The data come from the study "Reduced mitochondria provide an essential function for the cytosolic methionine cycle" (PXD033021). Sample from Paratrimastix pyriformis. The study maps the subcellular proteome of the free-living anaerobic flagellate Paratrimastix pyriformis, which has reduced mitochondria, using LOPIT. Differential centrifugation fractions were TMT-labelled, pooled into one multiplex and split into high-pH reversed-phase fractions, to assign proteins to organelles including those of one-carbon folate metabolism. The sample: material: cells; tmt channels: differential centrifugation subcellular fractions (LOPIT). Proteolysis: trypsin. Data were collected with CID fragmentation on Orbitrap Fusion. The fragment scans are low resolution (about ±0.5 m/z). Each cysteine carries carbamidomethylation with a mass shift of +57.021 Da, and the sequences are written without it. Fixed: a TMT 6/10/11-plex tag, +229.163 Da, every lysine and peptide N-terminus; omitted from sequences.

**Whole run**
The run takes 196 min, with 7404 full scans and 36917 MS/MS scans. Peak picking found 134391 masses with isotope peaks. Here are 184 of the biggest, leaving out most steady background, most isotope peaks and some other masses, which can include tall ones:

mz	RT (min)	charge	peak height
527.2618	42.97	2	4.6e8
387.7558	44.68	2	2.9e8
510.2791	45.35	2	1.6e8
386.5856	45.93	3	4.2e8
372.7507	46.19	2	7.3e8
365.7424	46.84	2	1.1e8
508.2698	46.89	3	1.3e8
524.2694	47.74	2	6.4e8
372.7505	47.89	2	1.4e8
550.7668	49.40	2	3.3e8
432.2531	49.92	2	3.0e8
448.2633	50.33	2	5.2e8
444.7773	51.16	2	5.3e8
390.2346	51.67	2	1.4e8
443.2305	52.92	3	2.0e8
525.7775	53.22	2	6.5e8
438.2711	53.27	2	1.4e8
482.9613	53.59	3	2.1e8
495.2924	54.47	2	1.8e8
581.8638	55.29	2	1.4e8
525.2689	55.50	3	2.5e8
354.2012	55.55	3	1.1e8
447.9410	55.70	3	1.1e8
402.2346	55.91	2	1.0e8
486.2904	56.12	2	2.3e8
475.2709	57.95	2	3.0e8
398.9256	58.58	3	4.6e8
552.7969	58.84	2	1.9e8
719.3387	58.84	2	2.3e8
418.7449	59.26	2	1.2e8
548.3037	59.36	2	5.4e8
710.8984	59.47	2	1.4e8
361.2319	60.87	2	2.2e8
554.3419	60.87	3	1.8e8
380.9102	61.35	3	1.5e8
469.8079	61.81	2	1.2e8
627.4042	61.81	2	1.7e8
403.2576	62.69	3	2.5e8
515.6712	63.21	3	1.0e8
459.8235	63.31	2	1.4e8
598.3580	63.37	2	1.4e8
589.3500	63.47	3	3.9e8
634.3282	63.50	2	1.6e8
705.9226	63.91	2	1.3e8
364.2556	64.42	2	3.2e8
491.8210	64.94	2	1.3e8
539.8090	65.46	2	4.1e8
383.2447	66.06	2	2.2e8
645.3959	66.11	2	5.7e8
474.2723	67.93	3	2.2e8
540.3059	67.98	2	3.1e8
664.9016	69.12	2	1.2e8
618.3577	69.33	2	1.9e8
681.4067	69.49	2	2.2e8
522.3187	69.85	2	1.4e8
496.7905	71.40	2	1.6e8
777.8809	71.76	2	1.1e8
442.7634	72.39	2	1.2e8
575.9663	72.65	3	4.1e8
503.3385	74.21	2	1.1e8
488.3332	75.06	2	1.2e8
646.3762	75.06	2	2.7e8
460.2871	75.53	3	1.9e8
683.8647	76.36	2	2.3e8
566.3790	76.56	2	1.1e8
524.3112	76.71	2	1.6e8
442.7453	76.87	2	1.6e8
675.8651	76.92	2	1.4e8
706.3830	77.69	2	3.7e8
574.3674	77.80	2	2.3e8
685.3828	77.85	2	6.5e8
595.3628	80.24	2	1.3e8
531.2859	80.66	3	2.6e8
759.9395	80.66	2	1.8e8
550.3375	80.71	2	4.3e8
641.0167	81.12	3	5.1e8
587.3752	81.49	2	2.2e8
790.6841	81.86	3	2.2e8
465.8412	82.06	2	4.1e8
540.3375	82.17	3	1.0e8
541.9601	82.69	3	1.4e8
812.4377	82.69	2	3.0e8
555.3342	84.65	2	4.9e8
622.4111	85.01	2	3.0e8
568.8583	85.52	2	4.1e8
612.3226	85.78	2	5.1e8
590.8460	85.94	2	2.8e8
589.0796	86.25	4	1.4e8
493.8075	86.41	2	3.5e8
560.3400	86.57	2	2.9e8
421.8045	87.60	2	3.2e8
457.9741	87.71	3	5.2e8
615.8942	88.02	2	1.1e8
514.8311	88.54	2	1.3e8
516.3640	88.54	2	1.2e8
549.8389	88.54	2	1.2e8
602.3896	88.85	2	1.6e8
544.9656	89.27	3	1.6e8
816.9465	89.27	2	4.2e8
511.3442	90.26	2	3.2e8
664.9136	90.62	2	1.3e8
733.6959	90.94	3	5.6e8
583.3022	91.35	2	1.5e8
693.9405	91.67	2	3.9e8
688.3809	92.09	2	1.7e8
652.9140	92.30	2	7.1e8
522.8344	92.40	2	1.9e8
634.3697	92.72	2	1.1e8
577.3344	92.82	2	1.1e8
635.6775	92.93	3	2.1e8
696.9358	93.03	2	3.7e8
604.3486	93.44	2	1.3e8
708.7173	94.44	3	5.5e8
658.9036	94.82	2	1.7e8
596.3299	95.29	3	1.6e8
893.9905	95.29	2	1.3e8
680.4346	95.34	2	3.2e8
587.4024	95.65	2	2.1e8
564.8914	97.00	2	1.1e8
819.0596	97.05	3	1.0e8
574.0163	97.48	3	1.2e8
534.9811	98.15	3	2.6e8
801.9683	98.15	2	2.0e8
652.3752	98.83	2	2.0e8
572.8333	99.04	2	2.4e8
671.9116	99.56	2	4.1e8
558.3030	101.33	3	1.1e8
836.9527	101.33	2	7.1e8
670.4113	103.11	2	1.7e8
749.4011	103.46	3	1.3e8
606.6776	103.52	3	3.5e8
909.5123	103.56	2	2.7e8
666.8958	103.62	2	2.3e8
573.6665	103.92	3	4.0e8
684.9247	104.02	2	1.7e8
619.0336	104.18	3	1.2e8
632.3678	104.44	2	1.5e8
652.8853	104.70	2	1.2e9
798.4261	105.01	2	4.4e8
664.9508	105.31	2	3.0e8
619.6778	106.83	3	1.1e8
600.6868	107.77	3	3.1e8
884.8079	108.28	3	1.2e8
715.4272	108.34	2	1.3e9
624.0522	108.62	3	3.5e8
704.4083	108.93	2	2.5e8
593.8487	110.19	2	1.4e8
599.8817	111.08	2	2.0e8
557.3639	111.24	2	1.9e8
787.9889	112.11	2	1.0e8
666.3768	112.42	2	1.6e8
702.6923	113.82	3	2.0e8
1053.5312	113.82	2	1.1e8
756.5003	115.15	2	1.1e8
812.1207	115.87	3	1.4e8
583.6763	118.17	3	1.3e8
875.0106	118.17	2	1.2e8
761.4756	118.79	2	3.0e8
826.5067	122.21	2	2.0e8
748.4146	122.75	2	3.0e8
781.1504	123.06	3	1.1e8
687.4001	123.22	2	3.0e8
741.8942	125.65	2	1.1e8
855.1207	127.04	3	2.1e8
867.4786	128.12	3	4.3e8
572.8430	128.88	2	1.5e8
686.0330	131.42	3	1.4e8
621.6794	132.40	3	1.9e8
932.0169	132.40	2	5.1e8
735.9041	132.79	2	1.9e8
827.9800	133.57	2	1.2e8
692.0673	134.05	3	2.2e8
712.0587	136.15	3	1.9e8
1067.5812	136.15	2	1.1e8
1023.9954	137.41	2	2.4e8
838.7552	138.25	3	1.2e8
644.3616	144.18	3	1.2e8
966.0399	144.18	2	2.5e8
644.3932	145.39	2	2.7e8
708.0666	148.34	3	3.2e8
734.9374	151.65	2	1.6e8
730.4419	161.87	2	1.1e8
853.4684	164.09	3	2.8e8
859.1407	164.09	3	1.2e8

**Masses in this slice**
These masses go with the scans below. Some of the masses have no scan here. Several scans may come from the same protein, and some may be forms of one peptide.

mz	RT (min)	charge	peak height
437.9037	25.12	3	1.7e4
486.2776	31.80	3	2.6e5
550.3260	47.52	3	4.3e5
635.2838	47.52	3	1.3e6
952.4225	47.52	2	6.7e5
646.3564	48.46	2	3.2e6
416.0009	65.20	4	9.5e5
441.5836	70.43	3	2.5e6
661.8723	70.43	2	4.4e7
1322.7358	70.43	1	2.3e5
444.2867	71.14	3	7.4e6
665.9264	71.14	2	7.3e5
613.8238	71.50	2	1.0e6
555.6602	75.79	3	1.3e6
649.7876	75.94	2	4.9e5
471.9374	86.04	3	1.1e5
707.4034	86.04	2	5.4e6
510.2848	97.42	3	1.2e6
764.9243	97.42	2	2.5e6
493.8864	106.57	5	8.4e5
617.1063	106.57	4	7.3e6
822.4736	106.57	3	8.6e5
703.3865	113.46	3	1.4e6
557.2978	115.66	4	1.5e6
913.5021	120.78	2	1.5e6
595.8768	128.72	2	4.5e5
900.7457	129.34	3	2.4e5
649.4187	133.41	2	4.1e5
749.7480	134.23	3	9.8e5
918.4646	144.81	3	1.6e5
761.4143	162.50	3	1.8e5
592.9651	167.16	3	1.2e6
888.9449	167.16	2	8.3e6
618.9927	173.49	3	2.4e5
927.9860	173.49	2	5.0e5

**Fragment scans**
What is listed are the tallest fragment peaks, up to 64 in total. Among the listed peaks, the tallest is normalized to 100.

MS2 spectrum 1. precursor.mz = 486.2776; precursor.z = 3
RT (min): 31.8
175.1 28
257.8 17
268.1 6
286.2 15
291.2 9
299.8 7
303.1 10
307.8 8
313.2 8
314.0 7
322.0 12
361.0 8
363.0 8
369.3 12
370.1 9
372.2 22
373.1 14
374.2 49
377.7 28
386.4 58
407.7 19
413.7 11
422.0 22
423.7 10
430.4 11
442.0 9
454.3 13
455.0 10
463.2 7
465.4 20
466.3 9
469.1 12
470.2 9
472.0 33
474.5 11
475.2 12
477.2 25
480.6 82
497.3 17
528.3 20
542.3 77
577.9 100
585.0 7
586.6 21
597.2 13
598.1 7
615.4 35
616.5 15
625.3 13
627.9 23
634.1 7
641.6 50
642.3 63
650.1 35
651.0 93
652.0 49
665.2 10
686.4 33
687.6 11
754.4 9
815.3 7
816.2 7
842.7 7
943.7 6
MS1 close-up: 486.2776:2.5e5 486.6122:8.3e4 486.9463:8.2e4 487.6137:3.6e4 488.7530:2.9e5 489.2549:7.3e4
Top hit: RQQEAQLAQR
Probability: 0.99
Next best: none
Protein: EamA family transporter (PAPYR_3150, A0ABQ8US32)
Fragment annotation: 175.1 is y1 | 257.8 is b2 2+ | 303.1 is y2 | 322.0 is b3 2+ | 374.2 is y3 | 386.4 is b4 2+ or b1 | 422.0 is b5 2+ | 463.2 is y8-H2O 2+ | 472.0 is y8 2+ | 480.6 is precursor-H2O 3+ | 497.3 is b2-NH3 | 542.3 is b7 2+ | 577.9 is b8 2+ | 615.4 is y5 | 616.5 is y5 13C | 642.3 is b9 2+ or b3 | 686.4 is y6 | 754.4 is b4-NH3 | 943.7 is y8

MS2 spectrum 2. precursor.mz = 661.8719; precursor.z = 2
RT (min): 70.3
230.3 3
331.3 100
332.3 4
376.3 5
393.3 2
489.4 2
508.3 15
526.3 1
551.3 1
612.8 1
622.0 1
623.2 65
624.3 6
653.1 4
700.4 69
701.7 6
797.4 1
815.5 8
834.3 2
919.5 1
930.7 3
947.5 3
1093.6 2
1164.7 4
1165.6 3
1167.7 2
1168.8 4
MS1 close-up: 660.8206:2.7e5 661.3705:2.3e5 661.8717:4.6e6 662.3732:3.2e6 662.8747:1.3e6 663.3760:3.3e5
Top hit: YDDPNIK
Probability: 0.99
Next best: none
Protein: Class I SAM-dependent methyltransferase (PAPYR_8574, A0ABQ8UD19)
Fragment annotation: 376.3 is y1 | 393.3 is b1 | 489.4 is y2 | 508.3 is b2 | 623.2 is b3 | 624.3 is b3 13C | 653.1 is precursor-H2O 2+ | 700.4 is y4 | 797.4 is y5-H2O | 815.5 is y5 | 834.3 is b5 | 947.5 is b6

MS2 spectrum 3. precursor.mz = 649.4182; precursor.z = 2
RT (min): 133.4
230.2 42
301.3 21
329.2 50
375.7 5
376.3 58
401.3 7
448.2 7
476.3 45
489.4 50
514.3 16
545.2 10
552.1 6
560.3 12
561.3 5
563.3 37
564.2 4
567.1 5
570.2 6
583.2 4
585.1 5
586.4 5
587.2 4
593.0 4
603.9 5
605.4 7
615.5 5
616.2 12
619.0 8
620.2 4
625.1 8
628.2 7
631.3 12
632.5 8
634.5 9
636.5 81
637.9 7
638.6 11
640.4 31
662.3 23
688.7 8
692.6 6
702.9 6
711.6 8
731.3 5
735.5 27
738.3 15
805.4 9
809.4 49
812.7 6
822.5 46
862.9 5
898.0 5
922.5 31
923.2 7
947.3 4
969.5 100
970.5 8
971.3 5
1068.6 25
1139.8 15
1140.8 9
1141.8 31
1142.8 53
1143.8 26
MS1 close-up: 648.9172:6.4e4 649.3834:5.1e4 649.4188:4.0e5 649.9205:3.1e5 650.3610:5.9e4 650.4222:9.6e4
Top hit: VFSVFLK
Probability: 0.99
Next best: none
Protein: Arp2/3 complex 41 kDa subunit (PAPYR_2099, A0ABQ8USK1)
Fragment annotation: 301.3 is a1 | 329.2 is b1 | 376.3 is y1 | 448.2 is a2 | 476.3 is b2 | 489.4 is y2 | 545.2 is b3-H2O | 563.3 is b3 | 564.2 is b3 13C | 636.5 is y3 | 640.4 is precursor-H2O 2+ | 662.3 is b4 | 735.5 is y4 | 805.4 is y5-NH3 | 809.4 is b5 | 822.5 is y5 | 922.5 is b6 | 969.5 is y6 | 970.5 is y6 13C

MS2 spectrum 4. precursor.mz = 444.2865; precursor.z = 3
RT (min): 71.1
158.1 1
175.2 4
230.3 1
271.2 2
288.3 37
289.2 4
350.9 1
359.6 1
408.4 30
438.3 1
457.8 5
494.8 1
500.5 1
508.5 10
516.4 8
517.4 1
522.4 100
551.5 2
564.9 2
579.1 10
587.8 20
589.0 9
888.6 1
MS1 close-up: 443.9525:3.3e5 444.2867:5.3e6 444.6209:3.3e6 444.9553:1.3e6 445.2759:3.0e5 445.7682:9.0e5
Top hit: LKDVEIR
Probability: 0.99
Next best: none
Protein: Lysine--tRNA ligase (PAPYR_3512, A0ABQ8UMQ7)
Fragment annotation: 175.2 is y1 | 288.3 is y2 | 408.4 is b3 2+ | 457.8 is b4 2+ | 516.4 is y4 | 517.4 is y4 13C | 522.4 is b5 2+ | 579.1 is b6 2+

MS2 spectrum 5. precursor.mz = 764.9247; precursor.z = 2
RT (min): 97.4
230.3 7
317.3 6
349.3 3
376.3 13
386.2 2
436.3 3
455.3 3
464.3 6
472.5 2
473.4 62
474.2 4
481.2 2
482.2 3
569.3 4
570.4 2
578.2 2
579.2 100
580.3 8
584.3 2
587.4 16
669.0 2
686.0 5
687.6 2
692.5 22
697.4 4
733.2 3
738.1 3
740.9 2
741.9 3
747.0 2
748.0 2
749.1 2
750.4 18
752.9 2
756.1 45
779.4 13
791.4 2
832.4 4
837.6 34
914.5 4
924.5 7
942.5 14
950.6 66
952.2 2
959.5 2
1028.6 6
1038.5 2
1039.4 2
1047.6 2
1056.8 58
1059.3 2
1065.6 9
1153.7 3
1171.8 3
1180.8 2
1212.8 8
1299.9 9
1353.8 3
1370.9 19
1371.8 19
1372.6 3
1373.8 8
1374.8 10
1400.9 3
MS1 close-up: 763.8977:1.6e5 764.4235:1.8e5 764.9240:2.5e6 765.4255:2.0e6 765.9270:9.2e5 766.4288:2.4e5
Top hit: SFDISYNPK
Probability: 0.99
Next best: none
Protein: Class I SAM-dependent methyltransferase (PAPYR_8574, A0ABQ8UD19)
Fragment annotation: 317.3 is b1 | 376.3 is y1 | 436.3 is a2 | 455.3 is y2-H2O | 464.3 is b2 | 473.4 is y2 | 474.2 is y2 13C | 569.3 is y3-H2O | 579.2 is b3 | 580.3 is b3 13C | 587.4 is y3 | 692.5 is b4 | 750.4 is y4 | 756.1 is precursor-H2O 2+ | 779.4 is b5 | 837.6 is y5 | 914.5 is a6 | 924.5 is b6-H2O | 942.5 is b6 | 950.6 is y6 | 1028.6 is a7 | 1047.6 is y7-H2O | 1056.8 is b7 | 1065.6 is y7 | 1153.7 is b8 | 1212.8 is y8

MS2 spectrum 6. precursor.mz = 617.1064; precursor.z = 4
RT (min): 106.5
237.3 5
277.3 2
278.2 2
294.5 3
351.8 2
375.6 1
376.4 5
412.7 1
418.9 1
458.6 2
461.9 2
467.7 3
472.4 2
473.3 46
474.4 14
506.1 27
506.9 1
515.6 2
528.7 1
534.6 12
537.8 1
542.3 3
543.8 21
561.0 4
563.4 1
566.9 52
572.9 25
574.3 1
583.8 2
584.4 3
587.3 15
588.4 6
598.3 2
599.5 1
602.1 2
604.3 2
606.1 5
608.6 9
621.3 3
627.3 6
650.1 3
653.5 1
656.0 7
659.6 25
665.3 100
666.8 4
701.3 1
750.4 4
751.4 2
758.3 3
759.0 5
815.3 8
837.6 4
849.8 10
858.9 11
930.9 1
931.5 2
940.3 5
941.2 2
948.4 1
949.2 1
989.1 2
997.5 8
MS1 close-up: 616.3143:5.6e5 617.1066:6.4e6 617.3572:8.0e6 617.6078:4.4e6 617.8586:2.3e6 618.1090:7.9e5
Relative to scan 5, the neutral mass is about 936.56 Da heavier. Shared peaks include that scan's y1, y2, y3, y4 and y5.
Top hit: KDTILHSFDISYNPK
Probability: 0.99
Next best: none
Protein: Class I SAM-dependent methyltransferase (PAPYR_8574, A0ABQ8UD19)
Fragment annotation: 237.3 is y2 2+ | 376.4 is y1 | 473.3 is y2 | 474.4 is y2 13C | 506.1 is b9 3+ | 543.8 is b10 3+ | 572.9 is b11 3+ | 587.3 is y3 | 588.4 is y3 13C | 665.3 is b13 3+ | 750.4 is y4 | 751.4 is y4 13C | 837.6 is y5 | 849.8 is b11-H2O 2+ or b11-NH3 2+ | 858.9 is b11 2+

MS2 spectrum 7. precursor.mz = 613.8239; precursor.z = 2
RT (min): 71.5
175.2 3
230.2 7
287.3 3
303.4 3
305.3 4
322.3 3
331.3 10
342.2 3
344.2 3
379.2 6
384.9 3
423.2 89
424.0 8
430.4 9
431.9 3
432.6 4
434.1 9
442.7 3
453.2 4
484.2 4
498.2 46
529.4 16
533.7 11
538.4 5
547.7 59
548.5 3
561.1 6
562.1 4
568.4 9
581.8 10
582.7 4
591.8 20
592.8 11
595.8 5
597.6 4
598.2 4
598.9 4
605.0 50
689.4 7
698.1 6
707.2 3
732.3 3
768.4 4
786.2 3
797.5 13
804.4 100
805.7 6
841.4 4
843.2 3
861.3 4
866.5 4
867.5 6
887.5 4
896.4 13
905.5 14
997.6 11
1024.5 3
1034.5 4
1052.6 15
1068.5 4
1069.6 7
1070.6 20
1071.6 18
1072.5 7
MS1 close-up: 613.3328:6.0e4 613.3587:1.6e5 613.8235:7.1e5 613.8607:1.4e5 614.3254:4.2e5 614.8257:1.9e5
Top hit: TVVCDTFR
Probability: 0.99
Next best: none
Protein: Glia maturation factor beta (PAPYR_7412, A0ABQ8UG72)
Fragment annotation: 175.2 is y1 | 322.3 is y2 | 331.3 is b1 | 423.2 is y3 | 430.4 is b2 | 529.4 is b3 | 538.4 is y4 | 605.0 is precursor-H2O 2+ | 689.4 is b4 | 797.5 is y6 | 804.4 is b5 | 887.5 is b6-H2O | 896.4 is y7 | 905.5 is b6 | 1024.5 is a7 | 1034.5 is b7-H2O | 1052.6 is b7

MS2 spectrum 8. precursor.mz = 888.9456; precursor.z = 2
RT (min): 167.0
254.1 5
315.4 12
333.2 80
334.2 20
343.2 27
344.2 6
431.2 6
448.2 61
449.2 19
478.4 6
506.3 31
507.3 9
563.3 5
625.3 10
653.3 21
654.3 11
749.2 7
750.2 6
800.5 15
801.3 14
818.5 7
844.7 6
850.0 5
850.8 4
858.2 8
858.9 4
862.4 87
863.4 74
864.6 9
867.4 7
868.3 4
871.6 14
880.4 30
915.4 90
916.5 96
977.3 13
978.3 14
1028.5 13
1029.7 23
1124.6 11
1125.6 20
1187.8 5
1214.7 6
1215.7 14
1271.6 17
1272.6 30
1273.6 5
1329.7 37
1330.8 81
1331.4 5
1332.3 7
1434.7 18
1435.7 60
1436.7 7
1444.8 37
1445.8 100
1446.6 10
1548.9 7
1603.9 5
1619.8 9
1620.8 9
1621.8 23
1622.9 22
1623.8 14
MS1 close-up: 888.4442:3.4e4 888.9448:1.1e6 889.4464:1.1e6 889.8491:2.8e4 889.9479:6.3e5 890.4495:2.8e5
Top hit: LYFFDLWDDGTR
Probability: 0.99
Next best: none
Protein: Lysine--tRNA ligase (PAPYR_3512, A0ABQ8UMQ7)
Fragment annotation: 315.4 is a1 | 333.2 is y3 | 343.2 is b1 | 431.2 is y4-NH3 | 448.2 is y4 | 449.2 is y4 13C | 478.4 is a2 | 506.3 is b2 | 507.3 is b2 13C | 563.3 is y5 | 625.3 is a3 | 653.3 is b3 | 654.3 is b3 13C | 749.2 is y6 | 800.5 is b4 | 862.4 is y7 | 915.4 is b5 | 1028.5 is b6 | 1124.6 is y9 | 1214.7 is b7 | 1271.6 is y10 | 1329.7 is b8 | 1434.7 is y11 | 1444.8 is b9

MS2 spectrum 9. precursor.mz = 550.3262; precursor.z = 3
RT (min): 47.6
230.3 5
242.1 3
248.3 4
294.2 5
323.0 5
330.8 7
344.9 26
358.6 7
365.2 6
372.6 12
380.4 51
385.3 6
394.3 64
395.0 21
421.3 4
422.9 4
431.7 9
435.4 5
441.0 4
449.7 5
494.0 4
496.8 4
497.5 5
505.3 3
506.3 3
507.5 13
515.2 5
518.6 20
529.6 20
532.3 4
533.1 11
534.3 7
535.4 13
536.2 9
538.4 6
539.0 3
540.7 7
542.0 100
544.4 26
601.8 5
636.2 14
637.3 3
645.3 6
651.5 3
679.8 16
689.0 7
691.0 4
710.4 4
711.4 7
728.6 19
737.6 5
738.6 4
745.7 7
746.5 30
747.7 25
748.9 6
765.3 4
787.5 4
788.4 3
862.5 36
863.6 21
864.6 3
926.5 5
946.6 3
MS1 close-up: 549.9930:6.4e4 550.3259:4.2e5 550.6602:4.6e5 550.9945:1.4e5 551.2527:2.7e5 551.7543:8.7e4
Top hit: KTVPETSSSVR
Probability: 0.99
Next best: none
Protein: Class I SAM-dependent methyltransferase (PAPYR_8574, A0ABQ8UD19)
Fragment annotation: 344.9 is b2 2+ | 394.3 is b3 2+ | 431.7 is y8 2+ | 507.5 is b5 2+ | 535.4 is y5 | 544.4 is precursor-H2O 3+ | 636.2 is y6 or b8-H2O 2+ | 679.8 is b9-H2O 2+ or b9-NH3 2+ | 765.3 is y7 | 787.5 is b3 | 862.5 is y8 | 863.6 is y8 13C

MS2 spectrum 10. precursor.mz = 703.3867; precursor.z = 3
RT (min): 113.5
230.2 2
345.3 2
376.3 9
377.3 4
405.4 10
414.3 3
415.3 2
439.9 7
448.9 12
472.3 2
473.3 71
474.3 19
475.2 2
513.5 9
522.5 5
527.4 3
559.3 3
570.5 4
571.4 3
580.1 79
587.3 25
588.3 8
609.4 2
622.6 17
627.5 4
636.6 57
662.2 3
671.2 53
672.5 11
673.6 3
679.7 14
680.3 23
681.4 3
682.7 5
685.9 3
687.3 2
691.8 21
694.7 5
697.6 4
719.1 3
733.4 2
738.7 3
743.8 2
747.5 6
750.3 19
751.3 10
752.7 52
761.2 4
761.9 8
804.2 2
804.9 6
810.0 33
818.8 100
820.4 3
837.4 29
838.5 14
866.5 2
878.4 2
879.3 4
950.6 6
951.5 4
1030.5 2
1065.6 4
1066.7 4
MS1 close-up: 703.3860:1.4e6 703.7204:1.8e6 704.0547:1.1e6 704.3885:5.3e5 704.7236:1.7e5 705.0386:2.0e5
Compared with scan 6, this peptide measures about 357.26 Da lighter. Shared peaks include that scan's y1, y2, y3, y4 and y5. Moved by the same mass, divided by the ion's charge: scan 6's b11 2+ to 680.3 (b10 2+ here).
Top hit: DTILHSFDISYNPK
Probability: 0.99
Next best: none
Protein: Class I SAM-dependent methyltransferase (PAPYR_8574, A0ABQ8UD19)
Fragment annotation: 345.3 is b1 | 376.3 is y1 | 405.4 is b5 2+ | 448.9 is b6 2+ | 473.3 is y2 | 474.3 is y2 13C | 513.5 is b7-H2O 2+ | 559.3 is b3 | 580.1 is b8 2+ | 587.3 is y3 | 588.3 is y3 13C | 636.6 is b9 2+ | 672.5 is b4 | 673.6 is b4 13C | 680.3 is b10 2+ | 719.1 is y10 2+ | 733.4 is y4-NH3 | 750.3 is y4 | 751.3 is y4 13C | 818.8 is b12 2+ | 820.4 is y5-NH3 | 837.4 is y5 | 838.5 is y5 13C | 878.4 is b6-H2O | 950.6 is y6 | 951.5 is y6 13C | 1065.6 is y7

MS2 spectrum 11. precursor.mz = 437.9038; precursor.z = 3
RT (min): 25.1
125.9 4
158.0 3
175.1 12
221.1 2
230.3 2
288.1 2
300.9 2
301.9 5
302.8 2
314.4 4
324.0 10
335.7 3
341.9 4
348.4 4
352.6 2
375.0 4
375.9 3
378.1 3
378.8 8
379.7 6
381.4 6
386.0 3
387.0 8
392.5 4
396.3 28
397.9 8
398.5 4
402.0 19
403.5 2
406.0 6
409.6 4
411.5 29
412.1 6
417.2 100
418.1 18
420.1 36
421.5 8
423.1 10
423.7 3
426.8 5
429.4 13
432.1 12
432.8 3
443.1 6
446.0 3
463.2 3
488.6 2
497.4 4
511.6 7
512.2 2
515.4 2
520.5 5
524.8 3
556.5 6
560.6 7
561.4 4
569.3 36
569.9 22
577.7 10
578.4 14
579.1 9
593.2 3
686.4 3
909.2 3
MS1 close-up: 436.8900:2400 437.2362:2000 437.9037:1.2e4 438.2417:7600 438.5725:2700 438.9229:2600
Top hit: RQLEEHDR
Probability: 0.75
Next best: other (0.25)
Protein: EamA family transporter (PAPYR_3150, A0ABQ8US32), if the peptide is right
Fragment annotation: 175.1 is y1 | 378.8 is b4 2+ | 432.1 is precursor-H2O 3+ | 569.3 is b7 2+

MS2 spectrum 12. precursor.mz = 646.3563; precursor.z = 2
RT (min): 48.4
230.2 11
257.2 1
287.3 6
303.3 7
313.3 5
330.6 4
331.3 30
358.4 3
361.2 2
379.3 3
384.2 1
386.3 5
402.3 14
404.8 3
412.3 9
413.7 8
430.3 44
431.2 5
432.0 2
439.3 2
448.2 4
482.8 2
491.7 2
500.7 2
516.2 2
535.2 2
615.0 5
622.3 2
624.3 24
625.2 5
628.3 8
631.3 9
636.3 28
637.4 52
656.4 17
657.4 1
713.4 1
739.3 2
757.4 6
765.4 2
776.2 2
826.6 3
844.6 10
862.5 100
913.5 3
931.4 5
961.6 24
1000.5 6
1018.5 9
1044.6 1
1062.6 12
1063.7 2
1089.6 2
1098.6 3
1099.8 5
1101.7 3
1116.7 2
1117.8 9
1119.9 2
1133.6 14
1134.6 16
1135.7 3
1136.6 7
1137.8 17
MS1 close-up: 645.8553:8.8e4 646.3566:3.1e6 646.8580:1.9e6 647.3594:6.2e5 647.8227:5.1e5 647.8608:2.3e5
Compared with scan 9, this peptide measures about 357.26 Da lighter. Recurring here: scan 9's y5, y7 and y8. Shifted by that mass: that scan's b3 to 430.3 (b2 here).
Top hit: TVPETSSSVR
Probability: 0.99
Next best: none
Protein: Class I SAM-dependent methyltransferase (PAPYR_8574, A0ABQ8UD19)
Fragment annotation: 303.3 is a1 | 331.3 is b1 | 402.3 is a2 | 412.3 is b2-H2O | 430.3 is b2 | 448.2 is y4 | 535.2 is y5 | 628.3 is a4 | 636.3 is y6 | 637.4 is precursor-H2O 2+ | 656.4 is b4 | 657.4 is b4 13C | 757.4 is b5 | 765.4 is y7 | 826.6 is b6-H2O | 844.6 is b6 | 862.5 is y8 | 913.5 is b7-H2O | 931.4 is b7 | 961.6 is y9 | 1000.5 is b8-H2O | 1018.5 is b8 | 1099.8 is b9-H2O | 1117.8 is b9

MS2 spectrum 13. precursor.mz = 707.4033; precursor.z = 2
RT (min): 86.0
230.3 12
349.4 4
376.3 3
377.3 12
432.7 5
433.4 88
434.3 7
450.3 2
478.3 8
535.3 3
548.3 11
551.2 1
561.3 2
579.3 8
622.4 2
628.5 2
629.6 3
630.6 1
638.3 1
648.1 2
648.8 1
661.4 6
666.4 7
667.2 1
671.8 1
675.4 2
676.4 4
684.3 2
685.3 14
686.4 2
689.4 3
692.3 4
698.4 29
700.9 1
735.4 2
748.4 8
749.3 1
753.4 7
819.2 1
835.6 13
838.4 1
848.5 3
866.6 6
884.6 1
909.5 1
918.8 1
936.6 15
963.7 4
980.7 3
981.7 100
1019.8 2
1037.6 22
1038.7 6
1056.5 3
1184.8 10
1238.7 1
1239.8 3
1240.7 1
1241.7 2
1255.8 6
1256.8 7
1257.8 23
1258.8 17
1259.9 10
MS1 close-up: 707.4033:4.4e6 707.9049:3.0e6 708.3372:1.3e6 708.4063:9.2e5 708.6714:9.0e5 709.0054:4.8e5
Top hit: FTTSSLDGK
Probability: 0.99
Next best: none
Protein: Arp2/3 complex 41 kDa subunit (PAPYR_2099, A0ABQ8USK1)
Fragment annotation: 349.4 is a1 | 376.3 is y1 | 377.3 is b1 | 433.4 is y2 | 434.3 is y2 13C | 450.3 is a2 | 478.3 is b2 | 548.3 is y3 | 561.3 is b3-H2O | 579.3 is b3 | 661.4 is y4 | 666.4 is b4 | 667.2 is b4 13C | 698.4 is precursor-H2O 2+ | 735.4 is b5-H2O | 748.4 is y5 | 749.3 is y5 13C | 753.4 is b5 | 835.6 is y6 | 848.5 is b6-H2O | 866.6 is b6 | 936.6 is y7 | 963.7 is b7-H2O | 981.7 is b7 | 1037.6 is y8

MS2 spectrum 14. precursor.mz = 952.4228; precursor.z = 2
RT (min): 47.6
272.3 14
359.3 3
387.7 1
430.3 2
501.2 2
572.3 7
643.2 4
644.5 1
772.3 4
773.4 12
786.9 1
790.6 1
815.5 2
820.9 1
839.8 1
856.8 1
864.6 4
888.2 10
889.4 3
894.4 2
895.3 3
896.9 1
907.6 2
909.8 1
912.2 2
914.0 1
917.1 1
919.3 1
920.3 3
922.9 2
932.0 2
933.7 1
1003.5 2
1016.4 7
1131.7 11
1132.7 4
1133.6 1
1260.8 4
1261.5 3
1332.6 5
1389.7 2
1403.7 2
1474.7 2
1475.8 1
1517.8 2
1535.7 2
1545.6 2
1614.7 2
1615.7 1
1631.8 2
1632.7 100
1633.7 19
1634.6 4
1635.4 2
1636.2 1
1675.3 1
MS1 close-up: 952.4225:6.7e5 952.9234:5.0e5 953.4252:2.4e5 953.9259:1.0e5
Top hit: EAAAAEEDDEEQDPR
Probability: 0.99
Next best: none
Protein: Lysine--tRNA ligase (PAPYR_3512, A0ABQ8UMQ7)
Fragment annotation: 272.3 is y2 | 359.3 is b1 | 572.3 is b4 | 643.2 is b5 | 772.3 is b6 | 773.4 is y6 | 888.2 is y7 | 889.4 is y7 13C | 1016.4 is b8 | 1131.7 is b9 | 1260.8 is b10 | 1332.6 is y11 | 1389.7 is b11 | 1632.7 is b13 | 1633.7 is b13 13C

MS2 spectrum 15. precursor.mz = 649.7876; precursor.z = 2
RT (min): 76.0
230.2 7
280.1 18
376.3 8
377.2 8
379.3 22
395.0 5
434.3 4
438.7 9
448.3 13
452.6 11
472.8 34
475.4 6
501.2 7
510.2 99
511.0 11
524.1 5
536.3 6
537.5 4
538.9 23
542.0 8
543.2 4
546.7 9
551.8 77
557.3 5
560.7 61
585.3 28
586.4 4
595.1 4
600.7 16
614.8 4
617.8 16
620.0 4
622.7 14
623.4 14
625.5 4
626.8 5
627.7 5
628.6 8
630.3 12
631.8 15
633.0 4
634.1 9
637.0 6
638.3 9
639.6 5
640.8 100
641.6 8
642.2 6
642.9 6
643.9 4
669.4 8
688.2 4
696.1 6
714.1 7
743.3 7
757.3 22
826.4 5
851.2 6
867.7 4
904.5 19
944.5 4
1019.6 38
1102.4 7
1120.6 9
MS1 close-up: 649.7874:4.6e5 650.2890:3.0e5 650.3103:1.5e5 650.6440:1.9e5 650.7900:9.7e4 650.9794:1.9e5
Top hit: AFHGDFDTC
Probability: 0.99
Next best: none
Protein: Lysine--tRNA ligase (PAPYR_3512, A0ABQ8UMQ7)
Fragment annotation: 280.1 is y2 | 379.3 is b5 2+ | 395.0 is y3 | 448.3 is b2 | 510.2 is b7 2+ | 524.1 is y4-H2O | 551.8 is b8-H2O 2+ | 557.3 is a3 | 560.7 is b8 2+ | 585.3 is b3 | 586.4 is b3 13C | 640.8 is precursor-H2O 2+ | 642.2 is b4 | 757.3 is b5 | 851.2 is y7 | 904.5 is b6 | 1019.6 is b7 | 1120.6 is b8

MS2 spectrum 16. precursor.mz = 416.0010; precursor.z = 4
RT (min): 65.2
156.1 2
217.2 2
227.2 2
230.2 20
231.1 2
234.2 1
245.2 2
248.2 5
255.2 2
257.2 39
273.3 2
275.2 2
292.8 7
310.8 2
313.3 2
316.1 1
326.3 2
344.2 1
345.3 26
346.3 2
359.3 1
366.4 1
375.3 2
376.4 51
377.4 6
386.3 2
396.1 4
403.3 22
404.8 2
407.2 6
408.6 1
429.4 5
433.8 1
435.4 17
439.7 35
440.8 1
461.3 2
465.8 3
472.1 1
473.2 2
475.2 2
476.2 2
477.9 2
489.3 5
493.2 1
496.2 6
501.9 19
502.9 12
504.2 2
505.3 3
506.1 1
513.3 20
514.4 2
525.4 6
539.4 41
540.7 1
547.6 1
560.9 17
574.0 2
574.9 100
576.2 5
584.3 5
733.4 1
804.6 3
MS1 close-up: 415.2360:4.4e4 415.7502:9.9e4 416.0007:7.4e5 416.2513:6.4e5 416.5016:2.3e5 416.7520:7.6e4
Top hit: N[Deamidated]MKPFAHK
Probability: 0.90
Next best: none
Protein: Class I SAM-dependent methyltransferase (PAPYR_8574, A0ABQ8UD19)
Fragment annotation: 257.2 is y2 2+ | 292.8 is y3 2+ | 345.3 is b1 | 376.4 is y1 | 377.4 is y1 13C | 439.7 is y7 3+ | 465.8 is b4 2+ | 476.2 is b2 | 513.3 is y2 | 514.4 is y2 13C | 539.4 is b5 2+ | 574.9 is b6 2+ | 584.3 is y3

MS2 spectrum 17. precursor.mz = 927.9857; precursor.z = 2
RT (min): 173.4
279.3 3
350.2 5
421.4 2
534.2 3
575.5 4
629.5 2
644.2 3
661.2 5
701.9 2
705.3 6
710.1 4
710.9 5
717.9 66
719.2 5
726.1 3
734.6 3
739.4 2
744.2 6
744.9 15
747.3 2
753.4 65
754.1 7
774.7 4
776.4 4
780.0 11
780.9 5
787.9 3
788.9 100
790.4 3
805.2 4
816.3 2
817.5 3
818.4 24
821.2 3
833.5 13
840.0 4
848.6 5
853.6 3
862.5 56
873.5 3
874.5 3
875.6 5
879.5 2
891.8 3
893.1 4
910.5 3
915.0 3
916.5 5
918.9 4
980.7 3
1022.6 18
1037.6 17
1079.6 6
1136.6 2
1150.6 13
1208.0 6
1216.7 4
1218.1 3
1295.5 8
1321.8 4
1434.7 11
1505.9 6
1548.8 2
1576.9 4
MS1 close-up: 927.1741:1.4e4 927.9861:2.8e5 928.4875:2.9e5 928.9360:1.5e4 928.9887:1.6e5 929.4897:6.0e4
Top hit: TVCEVGFGAGNLAAFL
Probability: 0.99
Next best: none
Protein: Class I SAM-dependent methyltransferase (PAPYR_8574, A0ABQ8UD19)
Fragment annotation: 279.3 is y2 | 350.2 is y3 | 421.4 is y4 | 534.2 is y5 | 705.3 is y7 | 719.2 is b4 | 776.4 is y8 | 790.4 is a5 | 818.4 is b5 | 833.5 is y9 | 875.6 is b6 | 980.7 is y10 | 1022.6 is b7 | 1037.6 is y11 | 1079.6 is b8 | 1136.6 is y12 | 1150.6 is b9 | 1321.8 is b11 | 1434.7 is b12 | 1505.9 is b13 | 1576.9 is b14

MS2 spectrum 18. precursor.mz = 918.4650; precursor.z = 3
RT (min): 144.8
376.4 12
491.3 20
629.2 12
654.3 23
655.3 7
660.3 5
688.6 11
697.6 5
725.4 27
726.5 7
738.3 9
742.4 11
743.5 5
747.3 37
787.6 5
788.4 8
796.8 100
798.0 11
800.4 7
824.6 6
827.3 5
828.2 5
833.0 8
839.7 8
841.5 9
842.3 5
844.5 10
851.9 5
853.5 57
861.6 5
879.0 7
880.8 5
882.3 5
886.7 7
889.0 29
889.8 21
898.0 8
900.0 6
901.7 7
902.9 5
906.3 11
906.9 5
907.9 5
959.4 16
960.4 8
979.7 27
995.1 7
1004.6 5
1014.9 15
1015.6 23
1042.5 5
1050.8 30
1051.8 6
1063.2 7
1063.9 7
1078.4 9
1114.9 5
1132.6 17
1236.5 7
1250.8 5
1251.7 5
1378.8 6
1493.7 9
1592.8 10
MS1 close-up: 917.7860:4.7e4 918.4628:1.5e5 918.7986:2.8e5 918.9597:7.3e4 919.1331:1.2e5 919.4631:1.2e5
Top hit: NSVVLFDDMQTDSLYAAYDK
Probability: 0.99
Next best: none
Protein: Class I SAM-dependent methyltransferase (PAPYR_8574, A0ABQ8UD19)
Fragment annotation: 376.4 is y1 | 491.3 is y2 | 629.2 is b4 | 654.3 is y3 | 655.3 is y3 13C | 688.6 is y10 2+ | 725.4 is y4 | 726.5 is y4 13C | 742.4 is b5 | 743.5 is b5 13C | 796.8 is y5 | 841.5 is b13 2+ | 889.0 is b14-H2O 2+ | 898.0 is b14 2+ | 959.4 is y6 | 960.4 is y6 13C | 979.7 is b15 2+ | 1004.6 is b7 | 1014.9 is b16 2+ | 1050.8 is b17 2+ | 1063.2 is y16 2+ | 1250.8 is b9 | 1251.7 is b9 13C | 1378.8 is b10

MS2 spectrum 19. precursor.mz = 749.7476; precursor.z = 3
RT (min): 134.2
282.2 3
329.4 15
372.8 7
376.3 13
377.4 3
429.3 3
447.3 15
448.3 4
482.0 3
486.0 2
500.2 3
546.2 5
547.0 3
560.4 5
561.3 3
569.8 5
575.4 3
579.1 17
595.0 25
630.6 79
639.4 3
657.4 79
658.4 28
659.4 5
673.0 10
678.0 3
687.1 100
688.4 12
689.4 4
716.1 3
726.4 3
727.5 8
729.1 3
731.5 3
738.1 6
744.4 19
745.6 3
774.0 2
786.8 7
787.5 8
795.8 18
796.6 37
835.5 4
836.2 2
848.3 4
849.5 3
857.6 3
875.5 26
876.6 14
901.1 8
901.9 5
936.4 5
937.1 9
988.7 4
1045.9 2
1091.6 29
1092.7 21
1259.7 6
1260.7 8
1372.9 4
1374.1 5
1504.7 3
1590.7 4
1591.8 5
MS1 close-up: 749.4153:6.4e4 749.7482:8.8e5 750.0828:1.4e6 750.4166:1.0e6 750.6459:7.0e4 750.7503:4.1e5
Top hit: PTFICDQPAIMSPLAK
Probability: 0.99
Next best: none
Protein: Lysine--tRNA ligase (PAPYR_3512, A0ABQ8UMQ7)
Fragment annotation: 329.4 is y4 2+ | 372.8 is y5 2+ | 376.3 is y1 | 377.4 is y1 13C | 429.3 is y2-H2O | 447.3 is y2 | 448.3 is y2 13C | 560.4 is y3 | 569.8 is y9-H2O 2+ | 575.4 is b3 | 579.1 is y9 2+ | 595.0 is b8 2+ | 630.6 is b9 2+ | 639.4 is y4-H2O | 657.4 is y4 | 658.4 is y4 13C | 678.0 is b10-H2O 2+ | 687.1 is b10 2+ | 688.4 is b4 | 689.4 is b4 13C | 726.4 is y5-H2O | 744.4 is y5 | 745.6 is y5 13C | 786.8 is b12-H2O 2+ | 795.8 is b12 2+ | 835.5 is b13-H2O 2+ | 848.3 is b5 | 849.5 is b5 13C | 857.6 is y6-H2O | 875.5 is y6 | 876.6 is y6 13C | 901.1 is b14 2+ | 936.4 is b15 2+ | 988.7 is y7 | 1091.6 is b7 | 1092.7 is b7 13C | 1259.7 is b9 | 1590.7 is b12

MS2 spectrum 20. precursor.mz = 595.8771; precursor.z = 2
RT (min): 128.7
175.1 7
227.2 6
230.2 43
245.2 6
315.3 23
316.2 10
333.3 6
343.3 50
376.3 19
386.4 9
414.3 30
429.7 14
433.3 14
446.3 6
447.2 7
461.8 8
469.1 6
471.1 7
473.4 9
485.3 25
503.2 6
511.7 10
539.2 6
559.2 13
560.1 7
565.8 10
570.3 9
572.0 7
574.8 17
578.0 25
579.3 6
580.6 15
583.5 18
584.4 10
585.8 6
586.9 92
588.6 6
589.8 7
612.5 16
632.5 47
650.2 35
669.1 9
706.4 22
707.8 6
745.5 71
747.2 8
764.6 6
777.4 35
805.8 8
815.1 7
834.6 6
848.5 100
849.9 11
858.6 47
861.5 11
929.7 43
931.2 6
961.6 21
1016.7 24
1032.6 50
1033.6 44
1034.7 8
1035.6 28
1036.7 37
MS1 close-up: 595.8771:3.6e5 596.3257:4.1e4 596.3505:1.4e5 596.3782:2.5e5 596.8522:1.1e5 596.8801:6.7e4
Top hit: LAAFLLASR
Probability: 0.99
Next best: none
Protein: Class I SAM-dependent methyltransferase (PAPYR_8574, A0ABQ8UD19)
Fragment annotation: 175.1 is y1 | 245.2 is y2-NH3 | 315.3 is a1 | 333.3 is y3 | 343.3 is b1 | 386.4 is a2 | 414.3 is b2 | 446.3 is y4 | 485.3 is b3 | 559.2 is y5 | 586.9 is precursor-H2O 2+ | 632.5 is b4 | 706.4 is y6 | 745.5 is b5 | 777.4 is y7 | 848.5 is y8 | 858.6 is b6 | 929.7 is b7 | 1016.7 is b8

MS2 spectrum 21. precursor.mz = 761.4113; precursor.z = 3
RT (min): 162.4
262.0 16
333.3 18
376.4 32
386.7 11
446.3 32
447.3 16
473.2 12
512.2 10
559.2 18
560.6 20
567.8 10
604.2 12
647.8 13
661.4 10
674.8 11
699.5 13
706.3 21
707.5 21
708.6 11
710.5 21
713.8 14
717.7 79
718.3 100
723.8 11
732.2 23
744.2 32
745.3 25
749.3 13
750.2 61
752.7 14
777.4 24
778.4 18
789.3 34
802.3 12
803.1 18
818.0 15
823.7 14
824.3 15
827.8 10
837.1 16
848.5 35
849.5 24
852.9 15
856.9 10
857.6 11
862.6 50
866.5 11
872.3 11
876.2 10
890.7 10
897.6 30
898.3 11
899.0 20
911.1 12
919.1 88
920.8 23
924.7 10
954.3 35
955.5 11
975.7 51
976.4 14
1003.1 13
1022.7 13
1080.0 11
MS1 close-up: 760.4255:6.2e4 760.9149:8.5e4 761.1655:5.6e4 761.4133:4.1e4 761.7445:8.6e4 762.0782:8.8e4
Compared with scan 17, this peptide measures about 427.26 Da heavier. Moved by the same mass: scan 17's y2 to 706.3 (y6 here), y3 to 777.4 (y7 here), y4 to 848.5 (y8 here).
Top hit: TVCEVGFGAGNLAAFLLASR
Probability: 0.90
Next best: none
Protein: Class I SAM-dependent methyltransferase (PAPYR_8574, A0ABQ8UD19)
Fragment annotation: 262.0 is y2 | 333.3 is y3 | 446.3 is y4 | 559.2 is y5 | 604.2 is b10 2+ | 661.4 is b11 2+ | 706.3 is y6 | 718.3 is b12 2+ | 777.4 is y7 | 789.3 is b14 2+ | 848.5 is y8 | 849.5 is y8 13C | 862.6 is b15 2+ | 919.1 is b16 2+ | 975.7 is b17 2+ | 976.4 is y19 2+

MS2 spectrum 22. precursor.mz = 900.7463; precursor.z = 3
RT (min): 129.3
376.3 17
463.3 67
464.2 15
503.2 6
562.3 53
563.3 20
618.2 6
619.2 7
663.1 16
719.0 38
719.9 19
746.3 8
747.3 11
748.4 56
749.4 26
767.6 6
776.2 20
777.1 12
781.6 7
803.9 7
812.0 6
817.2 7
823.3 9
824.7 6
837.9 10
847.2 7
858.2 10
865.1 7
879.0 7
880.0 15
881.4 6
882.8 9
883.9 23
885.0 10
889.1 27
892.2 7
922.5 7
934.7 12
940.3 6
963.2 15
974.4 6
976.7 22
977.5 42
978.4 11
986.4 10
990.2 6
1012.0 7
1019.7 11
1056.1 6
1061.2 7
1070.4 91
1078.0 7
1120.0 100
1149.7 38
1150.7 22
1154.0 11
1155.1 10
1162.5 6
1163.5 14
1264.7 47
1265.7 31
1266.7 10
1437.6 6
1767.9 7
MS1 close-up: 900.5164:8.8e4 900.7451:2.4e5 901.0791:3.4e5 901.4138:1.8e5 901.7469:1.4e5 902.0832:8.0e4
Top hit: SCSVCYYDPEM[Oxidation]EWWVSK
Probability: 0.99
Next best: none
Protein: Arp2/3 complex 41 kDa subunit (PAPYR_2099, A0ABQ8USK1)
Fragment annotation: 376.3 is y1 | 463.3 is y2 | 464.2 is y2 13C | 562.3 is y3 | 563.3 is y3 13C | 663.1 is b4 | 719.0 is y9 2+ | 748.4 is y4 | 749.4 is y4 13C | 767.6 is y10-H2O 2+ | 776.2 is y10 2+ | 823.3 is b5 | 858.2 is y11 2+ | 883.9 is b12 2+ | 934.7 is y5 | 976.7 is b13 2+ | 986.4 is b6 | 1019.7 is y13 2+ | 1070.4 is b14 2+ | 1149.7 is b7 | 1150.7 is b7 13C | 1154.0 is b16-H2O 2+ | 1163.5 is b16 2+ | 1264.7 is b8 | 1265.7 is b8 13C

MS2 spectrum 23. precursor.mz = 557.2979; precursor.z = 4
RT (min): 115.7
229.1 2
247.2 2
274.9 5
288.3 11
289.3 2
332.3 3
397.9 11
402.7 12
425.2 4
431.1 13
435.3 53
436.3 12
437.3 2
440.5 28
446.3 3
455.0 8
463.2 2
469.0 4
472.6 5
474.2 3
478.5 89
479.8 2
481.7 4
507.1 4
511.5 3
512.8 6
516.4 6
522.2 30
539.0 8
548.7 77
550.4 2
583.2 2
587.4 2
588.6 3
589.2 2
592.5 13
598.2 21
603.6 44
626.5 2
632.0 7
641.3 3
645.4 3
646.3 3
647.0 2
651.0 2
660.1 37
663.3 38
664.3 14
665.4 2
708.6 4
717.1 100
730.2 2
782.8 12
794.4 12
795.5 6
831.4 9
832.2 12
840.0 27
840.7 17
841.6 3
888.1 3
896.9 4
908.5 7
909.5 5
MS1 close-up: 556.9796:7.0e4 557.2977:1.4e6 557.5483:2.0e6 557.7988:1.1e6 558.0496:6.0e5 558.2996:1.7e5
Top hit: PFITHHNELNMDLFLR
Probability: 0.99
Next best: none
Protein: Lysine--tRNA ligase (PAPYR_3512, A0ABQ8UMQ7)
Fragment annotation: 288.3 is y2 | 397.9 is y6 2+ | 402.7 is b8 3+ | 435.3 is y3 | 436.3 is y3 13C | 440.5 is b9 3+ | 446.3 is a2 | 474.2 is b2 | 478.5 is b10 3+ | 511.5 is y8 2+ | 522.2 is b11 3+ | 548.7 is y4 | 587.4 is b3 | 598.2 is b13 3+ | 603.6 is b8 2+ | 645.4 is y5-H2O | 660.1 is b9 2+ | 663.3 is y5 | 664.3 is y5 13C | 717.1 is b10 2+ | 782.8 is b11 2+ | 794.4 is y6 | 795.5 is y6 13C | 831.4 is b12-H2O 2+ or b12-NH3 2+ | 840.0 is b12 2+ | 908.5 is y7 | 909.5 is y7 13C

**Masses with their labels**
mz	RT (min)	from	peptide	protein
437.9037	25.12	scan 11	RQLEEHDR (uncertain)	EamA family transporter (A0ABQ8US32), if the peptide is right
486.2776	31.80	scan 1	RQQEAQLAQR	EamA family transporter (A0ABQ8US32)
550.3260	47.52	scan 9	KTVPETSSSVR	Class I SAM-dependent methyltransferase (A0ABQ8UD19)
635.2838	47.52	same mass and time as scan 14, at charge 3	EAAAAEEDDEEQDPR	Lysine--tRNA ligase (A0ABQ8UMQ7)
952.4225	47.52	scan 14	EAAAAEEDDEEQDPR	Lysine--tRNA ligase (A0ABQ8UMQ7)
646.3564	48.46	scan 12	TVPETSSSVR	Class I SAM-dependent methyltransferase (A0ABQ8UD19)
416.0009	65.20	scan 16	N[Deamidated]MKPFAHK	Class I SAM-dependent methyltransferase (A0ABQ8UD19)
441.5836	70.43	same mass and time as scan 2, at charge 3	YDDPNIK	Class I SAM-dependent methyltransferase (A0ABQ8UD19)
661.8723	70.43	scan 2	YDDPNIK	Class I SAM-dependent methyltransferase (A0ABQ8UD19)
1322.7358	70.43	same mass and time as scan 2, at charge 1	YDDPNIK	Class I SAM-dependent methyltransferase (A0ABQ8UD19)
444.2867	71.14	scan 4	LKDVEIR	Lysine--tRNA ligase (A0ABQ8UMQ7)
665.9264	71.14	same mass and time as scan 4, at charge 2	LKDVEIR	Lysine--tRNA ligase (A0ABQ8UMQ7)
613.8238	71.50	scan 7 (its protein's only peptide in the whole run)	TVVCDTFR	Glia maturation factor beta (A0ABQ8UG72) (rests on one peptide)
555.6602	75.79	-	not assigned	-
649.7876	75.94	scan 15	AFHGDFDTC	Lysine--tRNA ligase (A0ABQ8UMQ7)
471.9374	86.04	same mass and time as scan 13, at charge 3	FTTSSLDGK	Arp2/3 complex 41 kDa subunit (A0ABQ8USK1)
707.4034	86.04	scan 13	FTTSSLDGK	Arp2/3 complex 41 kDa subunit (A0ABQ8USK1)
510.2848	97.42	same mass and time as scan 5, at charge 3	SFDISYNPK	Class I SAM-dependent methyltransferase (A0ABQ8UD19)
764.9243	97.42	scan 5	SFDISYNPK	Class I SAM-dependent methyltransferase (A0ABQ8UD19)
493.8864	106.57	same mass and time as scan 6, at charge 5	KDTILHSFDISYNPK	Class I SAM-dependent methyltransferase (A0ABQ8UD19)
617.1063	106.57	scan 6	KDTILHSFDISYNPK	Class I SAM-dependent methyltransferase (A0ABQ8UD19)
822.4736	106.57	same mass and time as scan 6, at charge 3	KDTILHSFDISYNPK	Class I SAM-dependent methyltransferase (A0ABQ8UD19)
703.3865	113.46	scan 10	DTILHSFDISYNPK	Class I SAM-dependent methyltransferase (A0ABQ8UD19)
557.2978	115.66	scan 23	PFITHHNELNMDLFLR	Lysine--tRNA ligase (A0ABQ8UMQ7)
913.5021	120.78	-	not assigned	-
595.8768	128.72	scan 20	LAAFLLASR	Class I SAM-dependent methyltransferase (A0ABQ8UD19)
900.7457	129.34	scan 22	SCSVCYYDPEM[Oxidation]EWWVSK	Arp2/3 complex 41 kDa subunit (A0ABQ8USK1)
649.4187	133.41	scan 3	VFSVFLK	Arp2/3 complex 41 kDa subunit (A0ABQ8USK1)
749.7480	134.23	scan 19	PTFICDQPAIMSPLAK	Lysine--tRNA ligase (A0ABQ8UMQ7)
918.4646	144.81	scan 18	NSVVLFDDMQTDSLYAAYDK	Class I SAM-dependent methyltransferase (A0ABQ8UD19)
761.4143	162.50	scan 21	TVCEVGFGAGNLAAFLLASR	Class I SAM-dependent methyltransferase (A0ABQ8UD19)
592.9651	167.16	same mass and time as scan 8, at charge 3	LYFFDLWDDGTR	Lysine--tRNA ligase (A0ABQ8UMQ7)
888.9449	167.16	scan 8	LYFFDLWDDGTR	Lysine--tRNA ligase (A0ABQ8UMQ7)
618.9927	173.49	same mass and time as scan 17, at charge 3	TVCEVGFGAGNLAAFL	Class I SAM-dependent methyltransferase (A0ABQ8UD19)
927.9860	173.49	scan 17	TVCEVGFGAGNLAAFL	Class I SAM-dependent methyltransferase (A0ABQ8UD19)

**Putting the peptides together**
- Scans 2, 5, 6, 9, 10, 12, 16, 17, 18, 20 and 21: 11 peptides of Class I SAM-dependent methyltransferase (PAPYR_8574, A0ABQ8UD19). These scans cover residues 138-179, 201-211 and 232-259 of its 295 residues.
- Scans 3, 13 and 22: 3 peptides of Arp2/3 complex 41 kDa subunit (PAPYR_2099, A0ABQ8USK1). These scans cover residues 136-152, 184-190 and 392-400 of its 413 residues.
- Scans 4, 8, 14, 15, 19 and 23: 6 peptides of Lysine--tRNA ligase (PAPYR_3512, A0ABQ8UMQ7). These scans cover residues 70-84, 152-163, 172-180, 225-231, 287-302 and 473-488 of its 753 residues.